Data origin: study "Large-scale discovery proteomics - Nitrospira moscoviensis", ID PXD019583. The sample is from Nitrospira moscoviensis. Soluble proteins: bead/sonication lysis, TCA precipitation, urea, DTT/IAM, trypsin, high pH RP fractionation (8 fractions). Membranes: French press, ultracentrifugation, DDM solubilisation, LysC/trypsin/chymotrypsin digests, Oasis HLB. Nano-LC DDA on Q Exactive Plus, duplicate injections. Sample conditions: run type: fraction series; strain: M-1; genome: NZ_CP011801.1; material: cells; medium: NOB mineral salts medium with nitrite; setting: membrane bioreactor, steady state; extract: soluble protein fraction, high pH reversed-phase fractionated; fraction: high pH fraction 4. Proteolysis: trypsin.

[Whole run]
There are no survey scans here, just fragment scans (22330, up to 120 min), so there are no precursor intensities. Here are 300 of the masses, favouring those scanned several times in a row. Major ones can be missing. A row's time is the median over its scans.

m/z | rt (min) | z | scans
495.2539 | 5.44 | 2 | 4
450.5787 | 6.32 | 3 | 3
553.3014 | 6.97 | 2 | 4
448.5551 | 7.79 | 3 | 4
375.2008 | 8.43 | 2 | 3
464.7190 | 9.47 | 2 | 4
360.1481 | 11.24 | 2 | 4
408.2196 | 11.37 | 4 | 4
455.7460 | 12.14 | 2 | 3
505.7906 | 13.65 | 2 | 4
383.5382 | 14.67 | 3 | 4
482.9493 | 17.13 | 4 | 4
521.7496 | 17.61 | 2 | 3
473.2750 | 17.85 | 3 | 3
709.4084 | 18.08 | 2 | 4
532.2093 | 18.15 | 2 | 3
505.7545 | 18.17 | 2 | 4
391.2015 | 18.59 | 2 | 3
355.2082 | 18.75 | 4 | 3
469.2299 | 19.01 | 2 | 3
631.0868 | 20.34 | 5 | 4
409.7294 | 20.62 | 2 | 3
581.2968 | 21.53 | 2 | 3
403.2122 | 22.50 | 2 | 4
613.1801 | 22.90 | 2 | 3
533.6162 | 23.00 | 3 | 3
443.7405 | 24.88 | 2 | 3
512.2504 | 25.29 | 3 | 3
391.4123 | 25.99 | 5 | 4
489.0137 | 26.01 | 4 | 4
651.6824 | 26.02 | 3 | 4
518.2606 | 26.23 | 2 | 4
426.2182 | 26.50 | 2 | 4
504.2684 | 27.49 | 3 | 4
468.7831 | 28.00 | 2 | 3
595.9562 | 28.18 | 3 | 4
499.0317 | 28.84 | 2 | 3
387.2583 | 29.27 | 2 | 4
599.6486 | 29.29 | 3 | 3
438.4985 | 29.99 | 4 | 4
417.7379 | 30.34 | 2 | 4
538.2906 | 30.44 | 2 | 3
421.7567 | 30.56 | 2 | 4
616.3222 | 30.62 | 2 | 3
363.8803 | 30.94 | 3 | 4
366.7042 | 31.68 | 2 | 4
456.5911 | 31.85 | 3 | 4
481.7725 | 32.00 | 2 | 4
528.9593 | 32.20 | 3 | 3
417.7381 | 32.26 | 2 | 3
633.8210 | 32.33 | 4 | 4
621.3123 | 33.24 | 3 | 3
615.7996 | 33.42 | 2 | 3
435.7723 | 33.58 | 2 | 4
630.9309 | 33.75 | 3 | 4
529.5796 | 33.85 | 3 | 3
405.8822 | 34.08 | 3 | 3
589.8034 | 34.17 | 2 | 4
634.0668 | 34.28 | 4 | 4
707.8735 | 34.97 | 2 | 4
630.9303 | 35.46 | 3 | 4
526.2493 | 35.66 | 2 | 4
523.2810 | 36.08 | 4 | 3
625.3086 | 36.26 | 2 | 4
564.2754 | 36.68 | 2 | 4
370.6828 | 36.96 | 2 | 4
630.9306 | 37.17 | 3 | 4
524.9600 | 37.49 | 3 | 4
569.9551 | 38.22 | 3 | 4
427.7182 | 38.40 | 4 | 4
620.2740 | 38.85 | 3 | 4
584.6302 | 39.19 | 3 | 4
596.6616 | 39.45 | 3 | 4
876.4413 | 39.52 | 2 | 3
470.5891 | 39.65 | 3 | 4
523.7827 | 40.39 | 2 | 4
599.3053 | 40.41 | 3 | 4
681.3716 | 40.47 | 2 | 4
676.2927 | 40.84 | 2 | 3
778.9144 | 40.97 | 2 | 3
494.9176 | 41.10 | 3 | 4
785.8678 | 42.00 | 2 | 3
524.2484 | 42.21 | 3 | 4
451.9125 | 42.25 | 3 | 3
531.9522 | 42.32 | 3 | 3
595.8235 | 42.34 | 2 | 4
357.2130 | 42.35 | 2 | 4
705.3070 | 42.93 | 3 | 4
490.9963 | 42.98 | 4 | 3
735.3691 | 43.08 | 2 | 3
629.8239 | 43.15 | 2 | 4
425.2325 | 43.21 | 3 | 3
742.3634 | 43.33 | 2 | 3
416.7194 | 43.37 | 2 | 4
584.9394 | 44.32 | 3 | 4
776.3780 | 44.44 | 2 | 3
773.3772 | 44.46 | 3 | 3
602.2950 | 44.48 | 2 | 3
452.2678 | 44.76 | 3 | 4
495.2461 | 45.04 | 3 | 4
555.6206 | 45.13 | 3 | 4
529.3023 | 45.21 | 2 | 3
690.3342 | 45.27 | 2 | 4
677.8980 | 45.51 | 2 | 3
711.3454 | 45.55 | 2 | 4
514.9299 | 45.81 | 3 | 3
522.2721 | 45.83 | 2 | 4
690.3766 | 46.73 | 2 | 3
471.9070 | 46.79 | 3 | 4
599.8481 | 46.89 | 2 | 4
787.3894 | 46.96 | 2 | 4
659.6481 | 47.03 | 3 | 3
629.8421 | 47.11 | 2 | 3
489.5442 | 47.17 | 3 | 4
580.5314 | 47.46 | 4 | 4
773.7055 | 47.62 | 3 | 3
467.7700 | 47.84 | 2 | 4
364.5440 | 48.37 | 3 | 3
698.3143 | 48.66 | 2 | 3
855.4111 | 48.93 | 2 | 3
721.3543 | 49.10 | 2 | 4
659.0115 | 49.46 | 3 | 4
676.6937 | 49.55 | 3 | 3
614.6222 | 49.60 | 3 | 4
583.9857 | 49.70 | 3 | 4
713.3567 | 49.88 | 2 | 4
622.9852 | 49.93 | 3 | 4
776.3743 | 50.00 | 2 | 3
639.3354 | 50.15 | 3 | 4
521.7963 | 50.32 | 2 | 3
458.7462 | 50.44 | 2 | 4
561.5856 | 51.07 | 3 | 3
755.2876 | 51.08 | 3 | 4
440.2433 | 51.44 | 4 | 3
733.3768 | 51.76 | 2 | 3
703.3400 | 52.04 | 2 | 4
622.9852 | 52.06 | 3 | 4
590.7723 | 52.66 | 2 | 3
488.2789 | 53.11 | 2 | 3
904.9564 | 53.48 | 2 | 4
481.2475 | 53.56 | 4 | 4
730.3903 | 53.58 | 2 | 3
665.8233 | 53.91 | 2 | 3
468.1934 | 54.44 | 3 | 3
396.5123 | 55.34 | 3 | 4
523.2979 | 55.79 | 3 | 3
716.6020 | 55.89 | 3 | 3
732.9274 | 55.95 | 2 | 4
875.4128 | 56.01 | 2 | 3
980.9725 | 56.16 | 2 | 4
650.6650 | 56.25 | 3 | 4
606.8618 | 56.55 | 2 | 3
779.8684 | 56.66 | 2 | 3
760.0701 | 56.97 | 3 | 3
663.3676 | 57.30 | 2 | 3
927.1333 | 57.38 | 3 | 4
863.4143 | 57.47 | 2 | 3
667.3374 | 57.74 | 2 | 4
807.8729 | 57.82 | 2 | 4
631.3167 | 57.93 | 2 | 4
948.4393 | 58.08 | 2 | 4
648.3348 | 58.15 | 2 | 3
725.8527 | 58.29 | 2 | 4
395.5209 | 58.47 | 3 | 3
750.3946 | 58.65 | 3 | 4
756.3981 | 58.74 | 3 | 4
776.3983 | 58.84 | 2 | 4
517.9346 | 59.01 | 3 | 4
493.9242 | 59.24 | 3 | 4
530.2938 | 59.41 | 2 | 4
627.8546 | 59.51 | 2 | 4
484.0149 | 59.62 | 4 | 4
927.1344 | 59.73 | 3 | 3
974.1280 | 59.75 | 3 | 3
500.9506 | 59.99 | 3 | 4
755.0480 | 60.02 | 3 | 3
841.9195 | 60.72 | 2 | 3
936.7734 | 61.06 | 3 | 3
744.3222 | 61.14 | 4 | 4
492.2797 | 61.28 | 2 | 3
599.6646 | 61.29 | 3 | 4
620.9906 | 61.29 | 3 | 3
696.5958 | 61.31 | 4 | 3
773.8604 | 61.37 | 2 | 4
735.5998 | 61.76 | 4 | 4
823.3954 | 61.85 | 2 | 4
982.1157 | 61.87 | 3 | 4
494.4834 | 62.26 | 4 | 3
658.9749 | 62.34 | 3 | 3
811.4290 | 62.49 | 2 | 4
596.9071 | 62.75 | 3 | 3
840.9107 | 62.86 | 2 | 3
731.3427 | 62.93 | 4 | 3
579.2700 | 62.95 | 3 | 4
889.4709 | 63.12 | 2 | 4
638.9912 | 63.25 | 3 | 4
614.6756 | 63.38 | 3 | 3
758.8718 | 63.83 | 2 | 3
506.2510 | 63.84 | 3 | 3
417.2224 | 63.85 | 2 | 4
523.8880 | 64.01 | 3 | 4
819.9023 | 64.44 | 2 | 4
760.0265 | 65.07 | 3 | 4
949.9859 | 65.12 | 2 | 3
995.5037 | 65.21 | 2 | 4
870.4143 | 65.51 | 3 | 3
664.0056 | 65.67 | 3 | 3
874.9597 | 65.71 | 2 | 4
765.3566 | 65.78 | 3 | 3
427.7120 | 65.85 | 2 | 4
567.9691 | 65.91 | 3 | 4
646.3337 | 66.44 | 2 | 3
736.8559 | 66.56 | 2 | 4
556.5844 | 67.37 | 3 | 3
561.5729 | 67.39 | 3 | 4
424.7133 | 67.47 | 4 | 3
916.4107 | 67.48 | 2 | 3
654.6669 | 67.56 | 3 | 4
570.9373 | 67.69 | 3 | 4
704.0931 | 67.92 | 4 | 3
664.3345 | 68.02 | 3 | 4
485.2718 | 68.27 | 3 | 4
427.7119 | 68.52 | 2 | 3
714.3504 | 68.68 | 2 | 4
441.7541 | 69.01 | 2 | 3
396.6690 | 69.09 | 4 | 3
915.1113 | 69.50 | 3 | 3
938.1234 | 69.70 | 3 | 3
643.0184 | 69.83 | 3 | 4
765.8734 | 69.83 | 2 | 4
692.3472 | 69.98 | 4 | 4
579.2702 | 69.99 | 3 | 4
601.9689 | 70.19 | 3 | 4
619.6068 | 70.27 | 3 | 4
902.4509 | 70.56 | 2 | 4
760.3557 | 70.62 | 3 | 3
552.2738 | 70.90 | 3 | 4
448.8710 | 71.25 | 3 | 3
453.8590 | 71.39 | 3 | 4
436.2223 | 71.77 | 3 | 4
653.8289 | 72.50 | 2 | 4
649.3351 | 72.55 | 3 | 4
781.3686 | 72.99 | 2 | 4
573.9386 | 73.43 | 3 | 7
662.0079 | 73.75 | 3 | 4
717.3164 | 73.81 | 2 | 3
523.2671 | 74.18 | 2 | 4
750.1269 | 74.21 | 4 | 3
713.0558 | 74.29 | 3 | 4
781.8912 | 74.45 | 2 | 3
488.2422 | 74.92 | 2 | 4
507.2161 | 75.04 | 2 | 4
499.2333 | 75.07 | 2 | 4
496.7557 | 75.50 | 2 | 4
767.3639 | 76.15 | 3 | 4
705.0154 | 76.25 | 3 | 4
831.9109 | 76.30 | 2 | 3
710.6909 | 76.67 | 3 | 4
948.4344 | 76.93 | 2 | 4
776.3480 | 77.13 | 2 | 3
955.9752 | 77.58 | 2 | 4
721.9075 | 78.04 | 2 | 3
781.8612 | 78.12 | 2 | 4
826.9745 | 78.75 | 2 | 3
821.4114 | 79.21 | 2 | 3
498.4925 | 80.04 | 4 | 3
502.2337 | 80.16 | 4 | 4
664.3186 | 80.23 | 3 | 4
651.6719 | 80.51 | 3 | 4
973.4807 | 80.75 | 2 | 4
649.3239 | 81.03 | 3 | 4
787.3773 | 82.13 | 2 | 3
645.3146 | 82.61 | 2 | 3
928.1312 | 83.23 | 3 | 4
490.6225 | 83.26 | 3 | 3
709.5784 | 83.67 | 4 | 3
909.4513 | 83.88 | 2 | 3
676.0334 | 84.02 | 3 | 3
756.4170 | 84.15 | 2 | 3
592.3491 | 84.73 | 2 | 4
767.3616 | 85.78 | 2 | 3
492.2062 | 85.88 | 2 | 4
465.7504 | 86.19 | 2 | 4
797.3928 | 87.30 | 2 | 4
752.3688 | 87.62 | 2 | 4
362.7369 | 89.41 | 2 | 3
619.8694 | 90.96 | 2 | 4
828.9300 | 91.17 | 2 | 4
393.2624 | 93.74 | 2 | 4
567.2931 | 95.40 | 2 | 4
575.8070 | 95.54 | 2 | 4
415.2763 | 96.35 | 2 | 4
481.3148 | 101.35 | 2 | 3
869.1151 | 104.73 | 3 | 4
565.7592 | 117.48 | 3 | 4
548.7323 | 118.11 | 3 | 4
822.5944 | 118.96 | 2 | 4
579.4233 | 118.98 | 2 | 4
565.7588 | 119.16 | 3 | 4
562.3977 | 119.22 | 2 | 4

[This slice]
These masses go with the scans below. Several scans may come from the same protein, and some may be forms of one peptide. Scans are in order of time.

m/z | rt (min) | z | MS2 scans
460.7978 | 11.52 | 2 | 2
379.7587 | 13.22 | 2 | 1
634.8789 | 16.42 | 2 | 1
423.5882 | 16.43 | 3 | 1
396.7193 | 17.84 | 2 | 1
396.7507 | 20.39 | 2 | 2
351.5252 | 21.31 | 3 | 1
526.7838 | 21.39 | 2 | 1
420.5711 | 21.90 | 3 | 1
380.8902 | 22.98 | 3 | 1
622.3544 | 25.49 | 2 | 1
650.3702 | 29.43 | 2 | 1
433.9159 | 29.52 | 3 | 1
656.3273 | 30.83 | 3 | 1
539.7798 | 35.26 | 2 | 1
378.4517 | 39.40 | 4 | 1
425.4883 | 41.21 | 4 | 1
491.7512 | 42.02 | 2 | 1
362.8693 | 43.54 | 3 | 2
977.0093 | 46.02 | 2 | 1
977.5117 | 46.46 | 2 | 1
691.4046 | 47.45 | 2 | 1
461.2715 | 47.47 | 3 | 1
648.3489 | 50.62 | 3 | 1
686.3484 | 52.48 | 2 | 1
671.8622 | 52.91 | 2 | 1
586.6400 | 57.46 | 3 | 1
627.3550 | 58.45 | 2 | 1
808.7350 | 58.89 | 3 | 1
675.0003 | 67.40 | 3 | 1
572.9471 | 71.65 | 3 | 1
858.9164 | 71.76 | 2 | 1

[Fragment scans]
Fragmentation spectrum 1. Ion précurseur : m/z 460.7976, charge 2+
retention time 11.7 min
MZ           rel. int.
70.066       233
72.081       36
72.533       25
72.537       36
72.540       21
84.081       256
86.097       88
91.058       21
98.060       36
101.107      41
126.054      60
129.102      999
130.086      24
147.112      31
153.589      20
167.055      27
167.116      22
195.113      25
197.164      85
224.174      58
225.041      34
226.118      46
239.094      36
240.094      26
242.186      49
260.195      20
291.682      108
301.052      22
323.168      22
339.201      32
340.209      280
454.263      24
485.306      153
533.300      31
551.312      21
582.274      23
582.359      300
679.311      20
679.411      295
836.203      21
What each peak is:
- immonium P, 70.066
- immonium K-NH3, 84.081
- immonium L/I, 86.097
- a1+, 101.107
- y1-H2O+, 129.102
- y1-NH3+, 130.086
- y1+, 147.112
- PP-CO internal, 167.116
- PP internal, 195.113
- b2-H2O+, 224.174
- PQ internal, 226.118
- b2+, 242.186
- y2+, 260.195
- y5++, 291.682
- PPQ internal, 323.168
- PQL internal, 339.201
- y6++, 340.209
- y4+, 485.306
- y5+, 582.359
- y6+, 679.411
Likeliest peptide: KIPPPQLK (confidence 99%)

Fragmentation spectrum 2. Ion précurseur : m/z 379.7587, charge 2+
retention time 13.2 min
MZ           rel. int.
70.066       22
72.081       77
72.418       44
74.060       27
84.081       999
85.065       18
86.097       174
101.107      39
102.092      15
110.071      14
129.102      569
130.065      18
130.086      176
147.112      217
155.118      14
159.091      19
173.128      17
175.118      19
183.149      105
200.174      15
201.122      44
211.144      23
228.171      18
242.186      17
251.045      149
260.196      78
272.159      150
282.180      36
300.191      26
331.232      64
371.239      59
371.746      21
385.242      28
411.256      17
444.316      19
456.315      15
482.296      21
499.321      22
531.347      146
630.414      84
What each peak is:
- immonium V, 72.081
- immonium K-NH3, 84.081
- immonium L/I, 86.097
- a1+, 101.107
- y1-H2O+, 129.102
- y1-NH3+, 130.086
- y1+, 147.112
- a2+, 200.174
- b2-NH3+, 211.144
- b2+, 228.171
- y2-H2O+, 242.186
- y2+, 260.196
- SLA internal, 272.159
- VSL-H2O internal, 282.180
- VSL internal, 300.191
- y3+, 331.232
- SLAL internal, 385.242
- b4-NH3+, 411.256
- y4+, 444.316
- b5-NH3+, 482.296
- b5+, 499.321
- y5+, 531.347
- y6+, 630.414
Likeliest peptide: KVSLALK (confidence 99%)

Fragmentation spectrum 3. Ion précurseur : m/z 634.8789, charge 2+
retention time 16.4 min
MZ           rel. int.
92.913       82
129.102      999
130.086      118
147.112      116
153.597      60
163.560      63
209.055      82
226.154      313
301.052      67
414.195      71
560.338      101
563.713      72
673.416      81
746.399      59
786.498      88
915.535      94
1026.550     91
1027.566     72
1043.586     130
What each peak is:
- y1-H2O+, 129.102
- y1-NH3+, 130.086
- y1+, 147.112
- b2+, 226.154
- y5+, 560.338
- y6+, 673.416
- y7+, 786.498
- y8+, 915.535
- y9+, 1043.586
Likeliest peptide: PKQELLGEVKK (confidence 99%)

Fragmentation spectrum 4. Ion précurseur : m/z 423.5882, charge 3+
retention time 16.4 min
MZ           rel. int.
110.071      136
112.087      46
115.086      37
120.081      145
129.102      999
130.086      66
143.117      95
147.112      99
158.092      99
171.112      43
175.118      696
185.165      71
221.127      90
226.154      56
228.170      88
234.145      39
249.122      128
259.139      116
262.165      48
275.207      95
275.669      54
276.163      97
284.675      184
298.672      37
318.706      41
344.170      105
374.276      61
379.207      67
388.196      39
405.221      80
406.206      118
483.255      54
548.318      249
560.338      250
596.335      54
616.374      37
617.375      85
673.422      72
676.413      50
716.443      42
The same neutral mass as scan 3, in a different charge state and at about the same time. Shared peaks include that scan's b2+, y1+, y5+ and y6+.
What each peak is:
- y1-H2O+, 129.102
- y1-NH3+, 130.086
- y1+, 147.112
- b2+, 226.154
- y2+, 275.207
- b5++, 298.672
- y3+, 374.276
- b4+, 483.255
- y5+, 560.338
- b5+, 596.335
- y6+, 673.422
Likeliest peptide: PKQELLGEVKK (confidence 99%)

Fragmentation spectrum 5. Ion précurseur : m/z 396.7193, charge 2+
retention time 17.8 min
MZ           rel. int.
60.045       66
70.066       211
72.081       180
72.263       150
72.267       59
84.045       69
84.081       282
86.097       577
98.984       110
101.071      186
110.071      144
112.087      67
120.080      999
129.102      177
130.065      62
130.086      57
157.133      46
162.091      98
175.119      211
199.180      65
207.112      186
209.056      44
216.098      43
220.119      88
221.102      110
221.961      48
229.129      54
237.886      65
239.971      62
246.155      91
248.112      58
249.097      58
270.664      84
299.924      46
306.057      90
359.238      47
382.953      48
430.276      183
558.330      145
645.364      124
What each peak is:
- immonium S, 60.045
- immonium Q-NH3, 84.045
- immonium L/I, 86.097
- immonium Q, 101.071
- immonium R-NH3, 112.087
- immonium F, 120.080
- y1+, 175.119
- a2+, 207.112
- SQ internal, 216.098
- y2-NH3+, 229.129
- y2+, 246.155
- y3+, 359.238
- y4+, 430.276
- y5+, 558.330
- y6+, 645.364
Likeliest peptide: FSQALAR (confidence 99%)

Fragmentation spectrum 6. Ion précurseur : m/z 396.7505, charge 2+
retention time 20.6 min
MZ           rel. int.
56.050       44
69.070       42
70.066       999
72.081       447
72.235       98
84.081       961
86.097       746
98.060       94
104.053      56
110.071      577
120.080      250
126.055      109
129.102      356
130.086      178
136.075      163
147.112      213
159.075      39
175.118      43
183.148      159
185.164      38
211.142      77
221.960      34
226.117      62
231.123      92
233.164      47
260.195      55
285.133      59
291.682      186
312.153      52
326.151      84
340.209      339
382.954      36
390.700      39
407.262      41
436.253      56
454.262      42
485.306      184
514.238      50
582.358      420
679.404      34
Compared with scan 1, the neutral mass is about 128.09 Da lighter. Recurring here: scan 1's y1+, y2+, y4+, y5+, y5++, y6+ and y6++.
What each peak is:
- immonium P, 70.066
- immonium K-NH3, 84.081
- immonium L/I, 86.097
- y1-H2O+, 129.102
- y1-NH3+, 130.086
- y1+, 147.112
- a2+, 183.148
- b2+, 211.142
- PQ internal, 226.117
- y2+, 260.195
- y5++, 291.682
- y6++, 340.209
- PPQL internal, 436.253
- y4+, 485.306
- y5+, 582.358
- y6+, 679.404
Likeliest peptide: IPPPQLK (confidence 99%)

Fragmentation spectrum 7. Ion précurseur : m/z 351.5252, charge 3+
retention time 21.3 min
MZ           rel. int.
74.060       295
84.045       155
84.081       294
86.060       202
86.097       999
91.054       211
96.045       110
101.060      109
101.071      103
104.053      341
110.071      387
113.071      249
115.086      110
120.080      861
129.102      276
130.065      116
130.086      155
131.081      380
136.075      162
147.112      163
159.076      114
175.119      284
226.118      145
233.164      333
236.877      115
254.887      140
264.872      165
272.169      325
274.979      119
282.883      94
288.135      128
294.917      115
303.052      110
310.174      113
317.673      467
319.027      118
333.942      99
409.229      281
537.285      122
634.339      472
What each peak is:
- immonium T, 74.060
- immonium Q-NH3, 84.045
- immonium L/I, 86.097
- immonium Q, 101.071
- immonium H, 110.071
- immonium F, 120.080
- a2+, 131.081
- b2+, 159.076
- y1+, 175.119
- PQ internal, 226.118
- y2+, 272.169
- b3-H2O+, 288.135
- y5++, 317.673
- y3+, 409.229
- y4+, 537.285
- y5+, 634.339
Likeliest peptide: GTFIPQHPR (confidence 99%)

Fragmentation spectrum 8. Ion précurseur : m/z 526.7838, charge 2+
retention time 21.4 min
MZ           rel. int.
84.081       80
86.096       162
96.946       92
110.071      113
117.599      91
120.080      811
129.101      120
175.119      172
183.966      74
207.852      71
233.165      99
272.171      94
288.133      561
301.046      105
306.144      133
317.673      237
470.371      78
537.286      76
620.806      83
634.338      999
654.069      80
The same neutral mass as scan 7, at another charge and at about the same time. Recurring here: scan 7's y1+, y2+, y4+, y5+ and y5++.
What each peak is:
- immonium L/I, 86.096
- immonium H, 110.071
- immonium F, 120.080
- y1+, 175.119
- y2+, 272.171
- b3-H2O+, 288.133
- b3+, 306.144
- y5++, 317.673
- y4+, 537.286
- y5+, 634.338
Likeliest peptide: GTFIPQHPR (confidence 99%)

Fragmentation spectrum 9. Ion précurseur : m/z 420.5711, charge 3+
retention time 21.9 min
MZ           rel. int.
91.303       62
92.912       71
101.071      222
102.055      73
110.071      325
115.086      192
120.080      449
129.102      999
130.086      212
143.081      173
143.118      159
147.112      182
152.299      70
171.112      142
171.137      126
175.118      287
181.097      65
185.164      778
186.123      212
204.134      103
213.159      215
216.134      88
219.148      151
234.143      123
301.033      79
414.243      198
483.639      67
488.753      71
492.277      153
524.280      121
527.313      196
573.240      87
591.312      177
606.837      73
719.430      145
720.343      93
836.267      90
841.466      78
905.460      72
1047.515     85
What each peak is:
- immonium E, 102.055
- y1-H2O+, 129.102
- y1-NH3+, 130.086
- y1+, 147.112
- a2+, 185.164
- b2+, 213.159
- y2-H2O+, 216.134
- y2+, 234.143
- y9++, 488.753
- y10-CH4SO++, 492.277
- y10++, 524.280
- y5-CH4SO+, 527.313
- y5+, 591.312
- y6+, 720.343
- y8-CH4SO+, 841.466
- y8+, 905.460
Likeliest peptide: LVAAGKEPM(+15.99)LSK (confidence 99%)

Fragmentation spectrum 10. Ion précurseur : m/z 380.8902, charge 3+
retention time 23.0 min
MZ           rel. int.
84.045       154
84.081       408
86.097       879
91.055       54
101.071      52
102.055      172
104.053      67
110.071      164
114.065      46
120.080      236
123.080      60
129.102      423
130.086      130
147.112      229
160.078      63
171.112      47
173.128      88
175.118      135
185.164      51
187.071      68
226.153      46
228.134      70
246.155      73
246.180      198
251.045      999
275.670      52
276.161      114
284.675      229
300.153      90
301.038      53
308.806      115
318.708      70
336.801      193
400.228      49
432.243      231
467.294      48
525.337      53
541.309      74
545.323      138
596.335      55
Compared with scan 4, this peptide measures about 128.09 Da lighter. Shared peaks include scan 4's b2+, b5+ and y1+. Shifted by that mass: scan 4's y3+ to 246.180 (y2+ here), y5+ to 432.243 (y4+ here), y6+ to 545.323 (y5+ here).
What each peak is:
- immonium E-H2O, 84.045
- immonium K-NH3, 84.081
- immonium L/I, 86.097
- immonium Q, 101.071
- immonium E, 102.055
- y1-H2O+, 129.102
- y1-NH3+, 130.086
- y1+, 147.112
- b2+, 226.153
- y2+, 246.180
- LGE internal, 300.153
- y4+, 432.243
- y5+, 545.323
- b5+, 596.335
Likeliest peptide: PKQELLGEVK (confidence 99%)

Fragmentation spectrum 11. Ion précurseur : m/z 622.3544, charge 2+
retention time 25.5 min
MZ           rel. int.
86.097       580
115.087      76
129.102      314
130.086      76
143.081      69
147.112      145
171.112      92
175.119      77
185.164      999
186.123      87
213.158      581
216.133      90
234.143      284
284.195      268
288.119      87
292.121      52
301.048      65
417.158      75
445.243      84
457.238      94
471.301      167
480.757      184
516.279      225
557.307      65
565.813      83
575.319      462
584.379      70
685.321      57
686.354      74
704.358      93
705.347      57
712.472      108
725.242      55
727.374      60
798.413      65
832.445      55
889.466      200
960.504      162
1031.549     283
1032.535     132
Relative to scan 9, the neutral mass is about 16.00 Da lighter. Shared peaks include that scan's b2+, y1+ and y2+. Moved by the same mass, divided by the ion's charge: that scan's y5+ to 575.319, y6+ to 704.358, y8+ to 889.466, y9++ to 480.757, y10++ to 516.279.
What each peak is:
- immonium L/I, 86.097
- AA-CO internal, 115.087
- y1-H2O+, 129.102
- y1-NH3+, 130.086
- AA internal, 143.081
- y1+, 147.112
- VA internal, 171.112
- a2+, 185.164
- GK internal, 186.123
- b2+, 213.158
- y2-H2O+, 216.133
- y2+, 234.143
- b3+, 284.195
- y8++, 445.243
- y9++, 480.757
- y10++, 516.279
- y5-H2O+, 557.307
- y11++, 565.813
- y5+, 575.319
- y6-H2O+, 686.354
- y6+, 704.358
- y7+, 832.445
- y8+, 889.466
- y9+, 960.504
- y10+, 1031.549
Likeliest peptide: LVAAGKEPMLSK (confidence 99%)

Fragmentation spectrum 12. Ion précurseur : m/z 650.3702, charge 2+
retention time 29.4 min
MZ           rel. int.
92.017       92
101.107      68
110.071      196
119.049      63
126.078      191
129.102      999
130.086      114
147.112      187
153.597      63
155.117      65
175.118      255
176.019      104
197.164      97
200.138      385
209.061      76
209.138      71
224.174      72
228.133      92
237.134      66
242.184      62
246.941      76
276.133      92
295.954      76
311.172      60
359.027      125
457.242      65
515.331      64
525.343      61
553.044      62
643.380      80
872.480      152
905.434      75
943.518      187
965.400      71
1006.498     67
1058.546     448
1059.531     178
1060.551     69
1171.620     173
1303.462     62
What each peak is:
- a1+, 101.107
- y1+, 175.118
- b2-H2O+, 224.174
- b2+, 242.184
- y4+, 515.331
- y5+, 643.380
- y7+, 872.480
- y8+, 943.518
- y9+, 1058.546
- y10+, 1171.620
Likeliest peptide: KLDATQQNLLR (confidence 99%)

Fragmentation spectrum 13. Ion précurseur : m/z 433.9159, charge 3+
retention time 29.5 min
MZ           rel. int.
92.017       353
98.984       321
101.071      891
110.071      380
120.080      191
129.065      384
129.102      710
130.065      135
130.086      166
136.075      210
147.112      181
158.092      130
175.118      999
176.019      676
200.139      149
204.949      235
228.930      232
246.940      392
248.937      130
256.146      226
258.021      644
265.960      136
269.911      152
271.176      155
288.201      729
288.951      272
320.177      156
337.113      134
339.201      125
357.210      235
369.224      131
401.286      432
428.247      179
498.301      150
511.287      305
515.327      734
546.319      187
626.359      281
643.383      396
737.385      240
The same neutral mass as scan 12, in a different charge state and at about the same time. The peaks in common include scan 12's y1+, y4+ and y5+.
What each peak is:
- immonium Q, 101.071
- y1-NH3+, 158.092
- y1+, 175.118
- b5-H2O++, 256.146
- y2-NH3+, 271.176
- y2+, 288.201
- b6-H2O++, 320.177
- b3-H2O+, 339.201
- b3+, 357.210
- y3+, 401.286
- b4+, 428.247
- y4-NH3+, 498.301
- b5-H2O+, 511.287
- y4+, 515.327
- y5-NH3+, 626.359
- y5+, 643.383
Likeliest peptide: KLDATQQNLLR (confidence 99%)

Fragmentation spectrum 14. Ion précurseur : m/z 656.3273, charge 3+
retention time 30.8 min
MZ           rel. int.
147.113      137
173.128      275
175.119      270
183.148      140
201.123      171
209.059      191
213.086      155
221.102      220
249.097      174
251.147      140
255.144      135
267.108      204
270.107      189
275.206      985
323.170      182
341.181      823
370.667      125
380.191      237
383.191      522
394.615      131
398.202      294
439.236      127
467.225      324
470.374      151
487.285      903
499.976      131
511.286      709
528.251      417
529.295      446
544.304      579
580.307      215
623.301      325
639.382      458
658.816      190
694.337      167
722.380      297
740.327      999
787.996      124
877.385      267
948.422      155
What each peak is:
- a2+, 173.128
- y1+, 175.119
- b2+, 201.123
- y6++, 370.667
- LEH internal, 380.191
- b4+, 467.225
- y4+, 528.251
- b5+, 580.307
- y11++, 623.301
- y12++, 658.816
- y13++, 694.337
- b7+, 722.380
- y6+, 740.327
- y7+, 877.385
- y8+, 948.422
Likeliest peptide: SLEHIAAPLSAHPDSHER (confidence 99%)

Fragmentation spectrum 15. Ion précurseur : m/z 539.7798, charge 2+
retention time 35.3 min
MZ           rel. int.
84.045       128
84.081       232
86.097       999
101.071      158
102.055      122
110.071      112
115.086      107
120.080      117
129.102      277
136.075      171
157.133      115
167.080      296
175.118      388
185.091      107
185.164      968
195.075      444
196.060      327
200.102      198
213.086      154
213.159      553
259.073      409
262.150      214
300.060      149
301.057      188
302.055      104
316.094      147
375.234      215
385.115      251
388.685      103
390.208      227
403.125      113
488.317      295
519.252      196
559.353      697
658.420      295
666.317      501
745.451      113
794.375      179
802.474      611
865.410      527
What each peak is:
- immonium E-H2O, 84.045
- immonium L/I, 86.097
- a1+, 102.055
- y1+, 175.118
- b2-CH4SO+, 213.086
- b2-H2O+, 259.073
- y2+, 262.150
- b3-H2O+, 316.094
- y3+, 375.234
- b4-H2O+, 403.125
- y4+, 488.317
- y5+, 559.353
- y6+, 658.420
- y7+, 745.451
- y8+, 802.474
Likeliest peptide: EM(+15.99)GSVALLSR (confidence 99%)
Probably co-isolated: VLAQFESAGR, charge 2, m/z 539.28; its peaks: b2+ 213.159, y4+ 390.208, y5+ 519.252, y6+ 666.317, y7+ 794.375, y8+ 865.410

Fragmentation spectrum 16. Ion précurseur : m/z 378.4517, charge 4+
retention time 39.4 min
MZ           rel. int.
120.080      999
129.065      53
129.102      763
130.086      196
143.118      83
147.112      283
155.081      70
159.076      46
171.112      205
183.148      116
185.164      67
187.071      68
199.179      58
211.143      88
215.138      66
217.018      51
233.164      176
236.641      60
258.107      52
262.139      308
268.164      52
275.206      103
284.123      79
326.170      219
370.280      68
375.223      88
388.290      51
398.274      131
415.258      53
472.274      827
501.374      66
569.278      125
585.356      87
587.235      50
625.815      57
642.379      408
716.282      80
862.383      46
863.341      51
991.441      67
What each peak is:
- immonium F, 120.080
- y1-H2O+, 129.102
- y1-NH3+, 130.086
- y1+, 147.112
- a2+, 233.164
- y2+, 275.206
- y9++, 569.278
- y10++, 625.815
Likeliest peptide: FILEDREGEFKK (confidence 85%)

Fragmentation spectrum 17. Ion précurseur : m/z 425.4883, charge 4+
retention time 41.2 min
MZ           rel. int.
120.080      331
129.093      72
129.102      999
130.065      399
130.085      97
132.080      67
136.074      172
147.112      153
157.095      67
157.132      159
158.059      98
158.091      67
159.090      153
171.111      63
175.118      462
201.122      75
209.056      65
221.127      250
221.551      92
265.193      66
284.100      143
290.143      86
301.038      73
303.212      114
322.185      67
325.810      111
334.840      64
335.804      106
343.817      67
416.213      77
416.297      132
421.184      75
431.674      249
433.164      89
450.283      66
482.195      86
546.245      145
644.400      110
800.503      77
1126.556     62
What each peak is:
- a2+, 129.102
- y1-NH3+, 130.085
- y1+, 147.112
- b2+, 157.095
- y4++, 265.193
- y2+, 303.212
- y3+, 416.297
- y5+, 644.400
- y7+, 800.503
Likeliest peptide: GVLKEDQEGVDILRK (confidence 99%)

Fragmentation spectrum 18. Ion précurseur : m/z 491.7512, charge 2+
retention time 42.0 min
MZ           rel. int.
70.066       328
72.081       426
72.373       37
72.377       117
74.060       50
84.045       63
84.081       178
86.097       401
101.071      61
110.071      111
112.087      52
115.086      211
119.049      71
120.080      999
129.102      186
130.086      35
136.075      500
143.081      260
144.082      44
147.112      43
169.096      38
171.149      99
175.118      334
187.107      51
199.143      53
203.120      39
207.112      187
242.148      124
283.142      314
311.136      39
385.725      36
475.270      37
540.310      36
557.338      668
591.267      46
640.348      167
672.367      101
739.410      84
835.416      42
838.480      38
What each peak is:
- immonium P, 70.066
- immonium T, 74.060
- immonium L/I, 86.097
- immonium R-NH3, 112.087
- immonium F, 120.080
- immonium Y, 136.075
- PA internal, 169.096
- y1+, 175.118
- a2+, 283.142
- b2+, 311.136
- y5-NH3+, 540.310
- y5+, 557.338
- y6+, 672.367
- y7+, 835.416
Likeliest peptide: FYDPALTR (confidence 99%)

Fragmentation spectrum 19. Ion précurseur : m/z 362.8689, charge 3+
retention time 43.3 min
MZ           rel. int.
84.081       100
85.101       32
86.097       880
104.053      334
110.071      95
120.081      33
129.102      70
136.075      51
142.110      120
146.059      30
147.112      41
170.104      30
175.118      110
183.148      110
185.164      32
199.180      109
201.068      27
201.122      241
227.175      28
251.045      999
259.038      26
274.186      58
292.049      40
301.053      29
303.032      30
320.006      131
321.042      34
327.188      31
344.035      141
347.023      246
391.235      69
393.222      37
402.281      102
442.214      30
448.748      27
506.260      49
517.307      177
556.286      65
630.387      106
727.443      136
What each peak is:
- immonium K-NH3, 84.081
- immonium L/I, 86.097
- immonium M, 104.053
- y1+, 175.118
- y2+, 274.186
- y3+, 402.281
- y4+, 517.307
- y5+, 630.387
- y6+, 727.443
Likeliest peptide: MDLPLDKVR (confidence 99%)

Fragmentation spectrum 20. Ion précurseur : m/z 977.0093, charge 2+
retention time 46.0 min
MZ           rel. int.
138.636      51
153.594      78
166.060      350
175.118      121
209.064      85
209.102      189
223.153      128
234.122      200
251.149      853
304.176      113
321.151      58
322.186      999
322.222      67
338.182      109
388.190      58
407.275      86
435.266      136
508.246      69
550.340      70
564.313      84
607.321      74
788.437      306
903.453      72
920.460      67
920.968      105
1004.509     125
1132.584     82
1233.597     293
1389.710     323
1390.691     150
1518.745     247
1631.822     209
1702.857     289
What each peak is:
- y1+, 175.118
- HA internal, 209.102
- a2+, 223.153
- b2+, 251.149
- b3-H2O+, 304.176
- y2-NH3+, 321.151
- b3+, 322.186
- y2+, 338.182
- a4+, 407.275
- b4+, 435.266
- y4+, 550.340
- b5+, 564.313
- y6+, 788.437
- y7+, 903.453
- y16++, 920.460
- y16++ iso1, 920.968
- y8+, 1004.509
- y9+, 1132.584
- y10+, 1233.597
- y12+, 1389.710
- y13+, 1518.745
- y14+, 1631.822
- y15+, 1702.857
Likeliest peptide: IHAIEGVTQTDTHLVYR (confidence 99%)

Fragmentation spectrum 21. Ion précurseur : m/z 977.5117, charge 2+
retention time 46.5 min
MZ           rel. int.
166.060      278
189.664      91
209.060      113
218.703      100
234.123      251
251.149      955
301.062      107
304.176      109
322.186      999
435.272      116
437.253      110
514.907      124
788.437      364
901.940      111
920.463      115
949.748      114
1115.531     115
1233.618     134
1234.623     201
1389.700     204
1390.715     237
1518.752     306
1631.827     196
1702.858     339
What each peak is:
- b2+, 251.149
- b3-H2O+, 304.176
- b3+, 322.186
- b4+, 435.272
- y3+, 437.253
- y6+, 788.437
- y16++, 920.463
- y9-NH3+, 1115.531
- y10+, 1233.618
- y10+ iso1, 1234.623
- y12+, 1389.700
- y12+ iso1, 1390.715
- y13+, 1518.752
- y14+, 1631.827
- y15+, 1702.858
Likeliest peptide: IHAIEGVTQTDTHLVYR at M+1 (confidence 99%)

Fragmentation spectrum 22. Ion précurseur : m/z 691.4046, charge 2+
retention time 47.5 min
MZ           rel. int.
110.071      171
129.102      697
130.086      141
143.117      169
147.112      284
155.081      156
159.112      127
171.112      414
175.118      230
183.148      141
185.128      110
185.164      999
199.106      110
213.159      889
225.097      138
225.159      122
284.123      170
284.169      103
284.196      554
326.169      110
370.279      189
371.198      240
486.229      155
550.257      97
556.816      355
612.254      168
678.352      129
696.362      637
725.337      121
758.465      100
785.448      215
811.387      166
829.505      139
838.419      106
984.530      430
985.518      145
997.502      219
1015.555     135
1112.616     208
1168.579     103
What each peak is:
- y1-H2O+, 129.102
- y1-NH3+, 130.086
- a2+, 143.117
- y1+, 147.112
- b2+, 171.112
- y3-H2O+, 370.279
- y11++, 556.816
- y7+, 758.465
- y8+, 829.505
- y10+, 1015.555
- y11+, 1112.616
Likeliest peptide: IGVPGEAGAELLKK (confidence 90%)
Probably co-isolated: VIAVSVDPLDSHK, charge 2, m/z 690.38; its peaks: b2+ 213.159, y2+ 284.169, b3+ 284.196, y3+ 371.198, y4+ 486.229, y6+ 696.362, y7+ 811.387

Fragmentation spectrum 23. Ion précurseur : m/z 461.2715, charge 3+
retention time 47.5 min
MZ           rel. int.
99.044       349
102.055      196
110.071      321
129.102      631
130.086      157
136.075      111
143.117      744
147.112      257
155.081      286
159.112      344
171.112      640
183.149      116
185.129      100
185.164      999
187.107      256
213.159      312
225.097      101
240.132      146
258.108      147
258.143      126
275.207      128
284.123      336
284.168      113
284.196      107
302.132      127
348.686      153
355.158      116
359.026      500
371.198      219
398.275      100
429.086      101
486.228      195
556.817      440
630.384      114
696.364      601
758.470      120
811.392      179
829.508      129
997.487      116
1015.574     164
The same neutral mass as scan 22, in a different charge state and at about the same time. The peaks in common include that scan's b2+, y1+, y7+, y8+, y10+ and y11++.
What each peak is:
- immonium E, 102.055
- y1-H2O+, 129.102
- y1-NH3+, 130.086
- a2+, 143.117
- y1+, 147.112
- b2+, 171.112
- GEA internal, 258.108
- y2+, 275.207
- PGE internal, 284.123
- PGEA internal, 355.158
- y11++, 556.817
- y7+, 758.470
- y8+, 829.508
- y10+, 1015.574
Likeliest peptide: IGVPGEAGAELLKK (confidence 99%)
Probably co-isolated: VIAVSVDPLDSHK, charge 3, m/z 460.59; its peaks: b2+ 213.159, y2+ 284.168, b3+ 284.196, y4+ 486.228, y6+ 696.364, y7+ 811.392, y9+ 997.487

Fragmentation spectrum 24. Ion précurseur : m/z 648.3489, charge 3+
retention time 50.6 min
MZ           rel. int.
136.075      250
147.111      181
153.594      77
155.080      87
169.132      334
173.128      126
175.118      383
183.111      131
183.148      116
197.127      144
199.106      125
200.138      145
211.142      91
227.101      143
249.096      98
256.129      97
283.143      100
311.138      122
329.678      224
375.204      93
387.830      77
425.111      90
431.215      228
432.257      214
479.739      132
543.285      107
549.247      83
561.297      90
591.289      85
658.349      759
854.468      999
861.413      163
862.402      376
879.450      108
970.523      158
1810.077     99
What each peak is:
- PV-CO internal, 169.132
- y1+, 175.118
- PL-CO internal, 183.148
- PV internal, 197.127
- PE-CO internal, 199.106
- a2+, 200.138
- PL internal, 211.142
- PE internal, 227.101
- y6++, 329.678
- b9-H2O++, 431.215
- y4+, 432.257
- b10-H2O++, 479.739
- y5-H2O+, 543.285
- y5+, 561.297
- b6-NH3+, 591.289
- y6+, 658.349
- y8+, 854.468
- b9-H2O+, 861.413
- b9-NH3+, 862.402
Likeliest peptide: QVAAHTGVDPLPVPEGSIR (confidence 90%)

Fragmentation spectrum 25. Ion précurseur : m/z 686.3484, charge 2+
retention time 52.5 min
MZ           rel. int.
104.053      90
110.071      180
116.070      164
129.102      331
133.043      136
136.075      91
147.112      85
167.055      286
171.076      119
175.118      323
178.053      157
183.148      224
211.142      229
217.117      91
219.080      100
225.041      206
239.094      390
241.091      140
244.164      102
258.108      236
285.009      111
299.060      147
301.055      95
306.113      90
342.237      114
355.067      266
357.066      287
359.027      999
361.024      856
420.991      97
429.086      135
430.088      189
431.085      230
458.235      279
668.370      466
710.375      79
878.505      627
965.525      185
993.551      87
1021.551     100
What each peak is:
- immonium M, 104.053
- b2-H2O+, 171.076
- y1+, 175.118
- b3-H2O+, 258.108
- SMS internal, 306.113
- y4+, 458.235
- y6+, 668.370
- y8+, 878.505
Likeliest peptide: STSMSPLPIPADR (confidence 90%)

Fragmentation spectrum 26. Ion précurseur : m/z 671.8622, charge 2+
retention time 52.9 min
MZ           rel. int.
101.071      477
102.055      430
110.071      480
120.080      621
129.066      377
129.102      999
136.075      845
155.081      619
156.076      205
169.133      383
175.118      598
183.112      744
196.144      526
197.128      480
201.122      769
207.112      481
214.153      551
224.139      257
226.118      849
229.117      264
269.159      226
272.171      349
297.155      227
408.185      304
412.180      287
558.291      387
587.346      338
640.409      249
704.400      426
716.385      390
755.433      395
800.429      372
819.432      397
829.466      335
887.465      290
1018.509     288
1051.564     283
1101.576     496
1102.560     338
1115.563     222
What each peak is:
- a1+, 101.071
- immonium E, 102.055
- y1+, 175.118
- a2+, 214.153
- b2-H2O+, 224.139
- y2+, 272.171
- y5+, 587.346
- y6+, 716.385
- y7+, 829.466
- y10+, 1101.576
Likeliest peptide: QINSALETLTPR (confidence 90%)

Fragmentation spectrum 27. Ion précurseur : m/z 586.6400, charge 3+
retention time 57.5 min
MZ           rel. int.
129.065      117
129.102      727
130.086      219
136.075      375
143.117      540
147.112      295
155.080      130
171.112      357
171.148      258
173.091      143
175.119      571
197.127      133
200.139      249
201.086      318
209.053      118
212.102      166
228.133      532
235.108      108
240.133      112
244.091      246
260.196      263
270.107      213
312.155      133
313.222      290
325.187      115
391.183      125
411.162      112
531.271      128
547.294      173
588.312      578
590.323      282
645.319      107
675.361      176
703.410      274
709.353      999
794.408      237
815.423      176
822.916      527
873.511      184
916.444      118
What each peak is:
- GA internal, 129.065
- a2+, 143.117
- b2+, 171.112
- y1+, 175.119
- a3+, 200.139
- b3+, 228.133
- GAD internal, 244.091
- y9++, 531.271
- y4+, 547.294
- y11++, 645.319
- y13++, 709.353
- y15++, 794.408
- y16++, 822.916
- y8-NH3+, 916.444
Likeliest peptide: LGGIGADIQTGLDESRR (confidence 99%)

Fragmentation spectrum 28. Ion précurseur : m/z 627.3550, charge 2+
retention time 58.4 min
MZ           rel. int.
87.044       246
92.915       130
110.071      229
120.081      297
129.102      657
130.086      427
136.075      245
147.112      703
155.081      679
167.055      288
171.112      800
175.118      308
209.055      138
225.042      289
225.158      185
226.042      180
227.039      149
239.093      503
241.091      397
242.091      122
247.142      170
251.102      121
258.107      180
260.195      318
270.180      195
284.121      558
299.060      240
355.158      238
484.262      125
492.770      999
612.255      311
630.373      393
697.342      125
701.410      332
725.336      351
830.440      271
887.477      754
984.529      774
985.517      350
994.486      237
Against scan 23, the neutral mass is about 128.10 Da lighter. Recurring here: scan 23's b2+ and y1+. Moved by the same mass, divided by the ion's charge: scan 23's y7+ to 630.373 (y6+ here), y8+ to 701.410 (y7+ here), y10+ to 887.477 (y9+ here), y11++ to 492.770 (y10++ here).
What each peak is:
- y1-H2O+, 129.102
- y1-NH3+, 130.086
- y1+, 147.112
- PG internal, 155.081
- b2+, 171.112
- GEA internal, 258.107
- y2+, 260.195
- b3+, 270.180
- PGE internal, 284.121
- PGEA internal, 355.158
- y10++, 492.770
- y6+, 630.373
- y7+, 701.410
- y9+, 887.477
- y10+, 984.529
Likeliest peptide: IGVPGEAGAELLK (confidence 99%)

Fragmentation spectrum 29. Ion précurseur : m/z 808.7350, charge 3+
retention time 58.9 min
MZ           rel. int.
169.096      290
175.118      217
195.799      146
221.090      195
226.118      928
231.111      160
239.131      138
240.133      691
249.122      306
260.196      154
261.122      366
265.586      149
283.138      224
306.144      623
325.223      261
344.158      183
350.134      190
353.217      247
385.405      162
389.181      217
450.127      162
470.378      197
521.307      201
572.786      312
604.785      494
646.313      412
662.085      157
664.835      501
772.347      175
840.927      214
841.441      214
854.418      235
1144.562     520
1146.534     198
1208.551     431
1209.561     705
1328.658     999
What each peak is:
- y1+, 175.118
- b2+, 221.090
- APA internal, 240.133
- y3-NH3+, 344.158
- b3+, 350.134
- PAAI internal, 353.217
- PAPAAI internal, 521.307
- y6+, 646.313
- y12++, 664.835
- y16++, 840.927
- y8+, 854.418
- y12+, 1328.658
Likeliest peptide: YGEPQPAPAAIPYTIHAPTSGER at M+1 (confidence 90%)

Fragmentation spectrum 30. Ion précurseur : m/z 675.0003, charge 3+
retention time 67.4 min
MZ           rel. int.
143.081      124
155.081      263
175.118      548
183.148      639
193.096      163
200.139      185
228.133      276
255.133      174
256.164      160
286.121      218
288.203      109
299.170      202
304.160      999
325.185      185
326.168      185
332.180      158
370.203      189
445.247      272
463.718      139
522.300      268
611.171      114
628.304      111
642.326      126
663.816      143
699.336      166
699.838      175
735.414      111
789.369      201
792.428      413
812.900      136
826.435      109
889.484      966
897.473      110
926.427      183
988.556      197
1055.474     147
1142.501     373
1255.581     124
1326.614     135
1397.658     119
What each peak is:
- y1+, 175.118
- LAA internal, 256.164
- b3+, 286.121
- NLA internal, 299.170
- y2+, 304.160
- PIN internal, 325.185
- y7++, 463.718
- y10++, 628.304
- y11++, 663.816
- y12++, 699.336
- y12++ iso1, 699.838
- y6+, 789.369
- y14++, 812.900
- y7+, 926.427
- y8+, 1055.474
- y9+, 1142.501
- y10+, 1255.581
- y11+, 1326.614
- y12+, 1397.658
Likeliest peptide: MGPINLAAISEHQELDER (confidence 99%)

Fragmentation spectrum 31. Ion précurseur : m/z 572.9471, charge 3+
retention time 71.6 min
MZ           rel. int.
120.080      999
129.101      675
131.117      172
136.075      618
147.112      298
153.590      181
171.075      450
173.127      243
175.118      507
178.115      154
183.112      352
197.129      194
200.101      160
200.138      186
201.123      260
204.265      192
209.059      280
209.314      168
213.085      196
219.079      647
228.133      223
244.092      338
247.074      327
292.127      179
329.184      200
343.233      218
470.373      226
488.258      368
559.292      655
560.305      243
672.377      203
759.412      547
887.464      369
What each peak is:
- y1+, 175.118
- a2+, 219.079
- b2+, 247.074
- y4+, 488.258
- y5+, 559.292
- y6+, 672.377
- y7+, 759.412
- y8+, 887.464
Likeliest peptide: DMLQDQVQSLAQQGR (confidence 99%)

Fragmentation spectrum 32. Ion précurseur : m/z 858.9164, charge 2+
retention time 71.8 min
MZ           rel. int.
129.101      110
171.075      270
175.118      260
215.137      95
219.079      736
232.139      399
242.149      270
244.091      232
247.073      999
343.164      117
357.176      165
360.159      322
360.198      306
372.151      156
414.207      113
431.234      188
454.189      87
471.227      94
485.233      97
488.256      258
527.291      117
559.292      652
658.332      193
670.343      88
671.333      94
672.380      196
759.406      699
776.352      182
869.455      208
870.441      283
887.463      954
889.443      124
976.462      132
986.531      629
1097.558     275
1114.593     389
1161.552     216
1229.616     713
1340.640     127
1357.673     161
The same neutral mass as scan 31, in a different charge state and at about the same time. The peaks in common include scan 31's b2+, y1+, y4+, y5+, y6+, y7+ and y8+.
What each peak is:
- y1+, 175.118
- a2+, 219.079
- y2+, 232.139
- LQ internal, 242.149
- QD internal, 244.091
- b2+, 247.073
- LQD internal, 357.176
- b3+, 360.159
- y3+, 360.198
- QDQ internal, 372.151
- y4-NH3+, 471.227
- LQDQ internal, 485.233
- y4+, 488.256
- y5+, 559.292
- y6+, 672.380
- y7+, 759.406
- y8-H2O+, 869.455
- y8-NH3+, 870.441
- y8+, 887.463
- y9+, 986.531
- y10-NH3+, 1097.558
- y10+, 1114.593
- y11+, 1229.616
- y12-NH3+, 1340.640
- y12+, 1357.673
Likeliest peptide: DMLQDQVQSLAQQGR (confidence 99%)
Probably co-isolated: RQEIMKEIEGSLGQSLTEDQQR, charge 3, m/z 859.09; its peaks: b3+ 414.207, y3+ 431.234, b4+ 527.291, b5+ 658.332, y6+ 776.352, y8+ 976.462

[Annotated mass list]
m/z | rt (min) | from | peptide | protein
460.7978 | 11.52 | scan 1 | KIPPPQLK | Uncharacterized protein (A0A0K2GGQ6)
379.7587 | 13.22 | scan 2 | KVSLALK | rpoD
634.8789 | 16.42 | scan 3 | PKQELLGEVKK | rpoD
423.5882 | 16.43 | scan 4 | PKQELLGEVKK | rpoD
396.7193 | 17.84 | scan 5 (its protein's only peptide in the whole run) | FSQALAR | holA (rests on one peptide)
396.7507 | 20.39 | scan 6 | IPPPQLK | Uncharacterized protein (A0A0K2GGQ6)
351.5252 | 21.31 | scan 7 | GTFIPQHPR | smc
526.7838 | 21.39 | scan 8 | GTFIPQHPR | smc
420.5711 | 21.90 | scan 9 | LVAAGKEPM(+15.99)LSK | Uncharacterized protein (A0A0K2GGQ6)
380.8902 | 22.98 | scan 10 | PKQELLGEVK | rpoD
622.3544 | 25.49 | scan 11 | LVAAGKEPMLSK | Uncharacterized protein (A0A0K2GGQ6)
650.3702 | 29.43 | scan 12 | KLDATQQNLLR | smc
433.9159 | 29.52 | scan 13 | KLDATQQNLLR | smc
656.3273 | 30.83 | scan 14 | SLEHIAAPLSAHPDSHER | Major facilitator superfamily MFS_1 (A0A0K2GBT7)
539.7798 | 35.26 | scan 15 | EM(+15.99)GSVALLSR | rpoD
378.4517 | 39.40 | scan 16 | FILEDREGEFKK | Uncharacterized protein (A0A0K2GGQ6)
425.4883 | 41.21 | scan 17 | GVLKEDQEGVDILRK | Uncharacterized protein (A0A0K2GGQ6)
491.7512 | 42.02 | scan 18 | FYDPALTR | Uncharacterized protein (A0A0K2GGQ6)
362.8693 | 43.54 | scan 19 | MDLPLDKVR | rpoD
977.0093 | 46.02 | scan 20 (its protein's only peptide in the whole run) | IHAIEGVTQTDTHLVYR | Putative Transcriptional regulator, AsnC family (Modular protein) (A0A0K2GAG5) (rests on one peptide)
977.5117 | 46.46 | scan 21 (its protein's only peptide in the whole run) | IHAIEGVTQTDTHLVYR at M+1 | Putative Transcriptional regulator, AsnC family (Modular protein) (A0A0K2GAG5) (rests on one peptide)
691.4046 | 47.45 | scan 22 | IGVPGEAGAELLKK | rpoD
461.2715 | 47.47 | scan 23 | IGVPGEAGAELLKK | rpoD
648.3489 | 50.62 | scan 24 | QVAAHTGVDPLPVPEGSIR | Major facilitator superfamily MFS_1 (A0A0K2GBT7)
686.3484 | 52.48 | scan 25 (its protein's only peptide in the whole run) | STSMSPLPIPADR | CMP/dCMP-type deaminase domain-containing protein (A0A0K2G9Z9) (rests on one peptide)
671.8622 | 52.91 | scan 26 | QINSALETLTPR | rpoD
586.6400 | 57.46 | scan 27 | LGGIGADIQTGLDESRR | smc
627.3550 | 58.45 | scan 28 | IGVPGEAGAELLK | rpoD
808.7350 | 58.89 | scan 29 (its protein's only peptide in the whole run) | YGEPQPAPAAIPYTIHAPTSGER at M+1 | Putative Transcriptional regulator, AsnC family (Modular protein) (A0A0K2GAG5) (rests on one peptide)
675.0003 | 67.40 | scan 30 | MGPINLAAISEHQELDER | smc
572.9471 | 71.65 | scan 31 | DMLQDQVQSLAQQGR | smc
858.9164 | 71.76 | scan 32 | DMLQDQVQSLAQQGR | smc

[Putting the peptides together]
- Scans 1, 6, 9, 11, 16, 17 and 18: 6 peptides of Uncharacterized protein (NITMOv2_3627, A0A0K2GGQ6). These scans cover residues 44-55, 91-105, 134-141, 192-203 and 216-223 of its 332 residues.
- Scans 2, 3, 4, 10, 15, 19, 22, 23, 26 and 28: 8 peptides of RNA polymerase sigma factor SigA (rpoD, A0A0K2G9K6). These scans cover residues 2-12, 113-122, 207-213, 285-298, 478-486 and 534-545 of its 605 residues.
- Scans 7, 8, 12, 13, 27, 30, 31 and 32: 5 peptides of Chromosome partition protein Smc (smc, A0A0K2G869). These scans cover residues 191-201, 586-594, 718-732, 766-782 and 1020-1037 of its 1228 residues.
- Scans 14 and 24: 2 peptides of Major facilitator superfamily MFS_1 (NITMOv2_1988, A0A0K2GBT7). These scans cover residues 236-254 and 466-483 of its 485 residues.
- Scans 20, 21 and 29: 2 peptides of Putative Transcriptional regulator, AsnC family (Modular protein) (NITMOv2_1166, A0A0K2GAG5). These scans cover residues 31-53 and 115-131 of its 138 residues.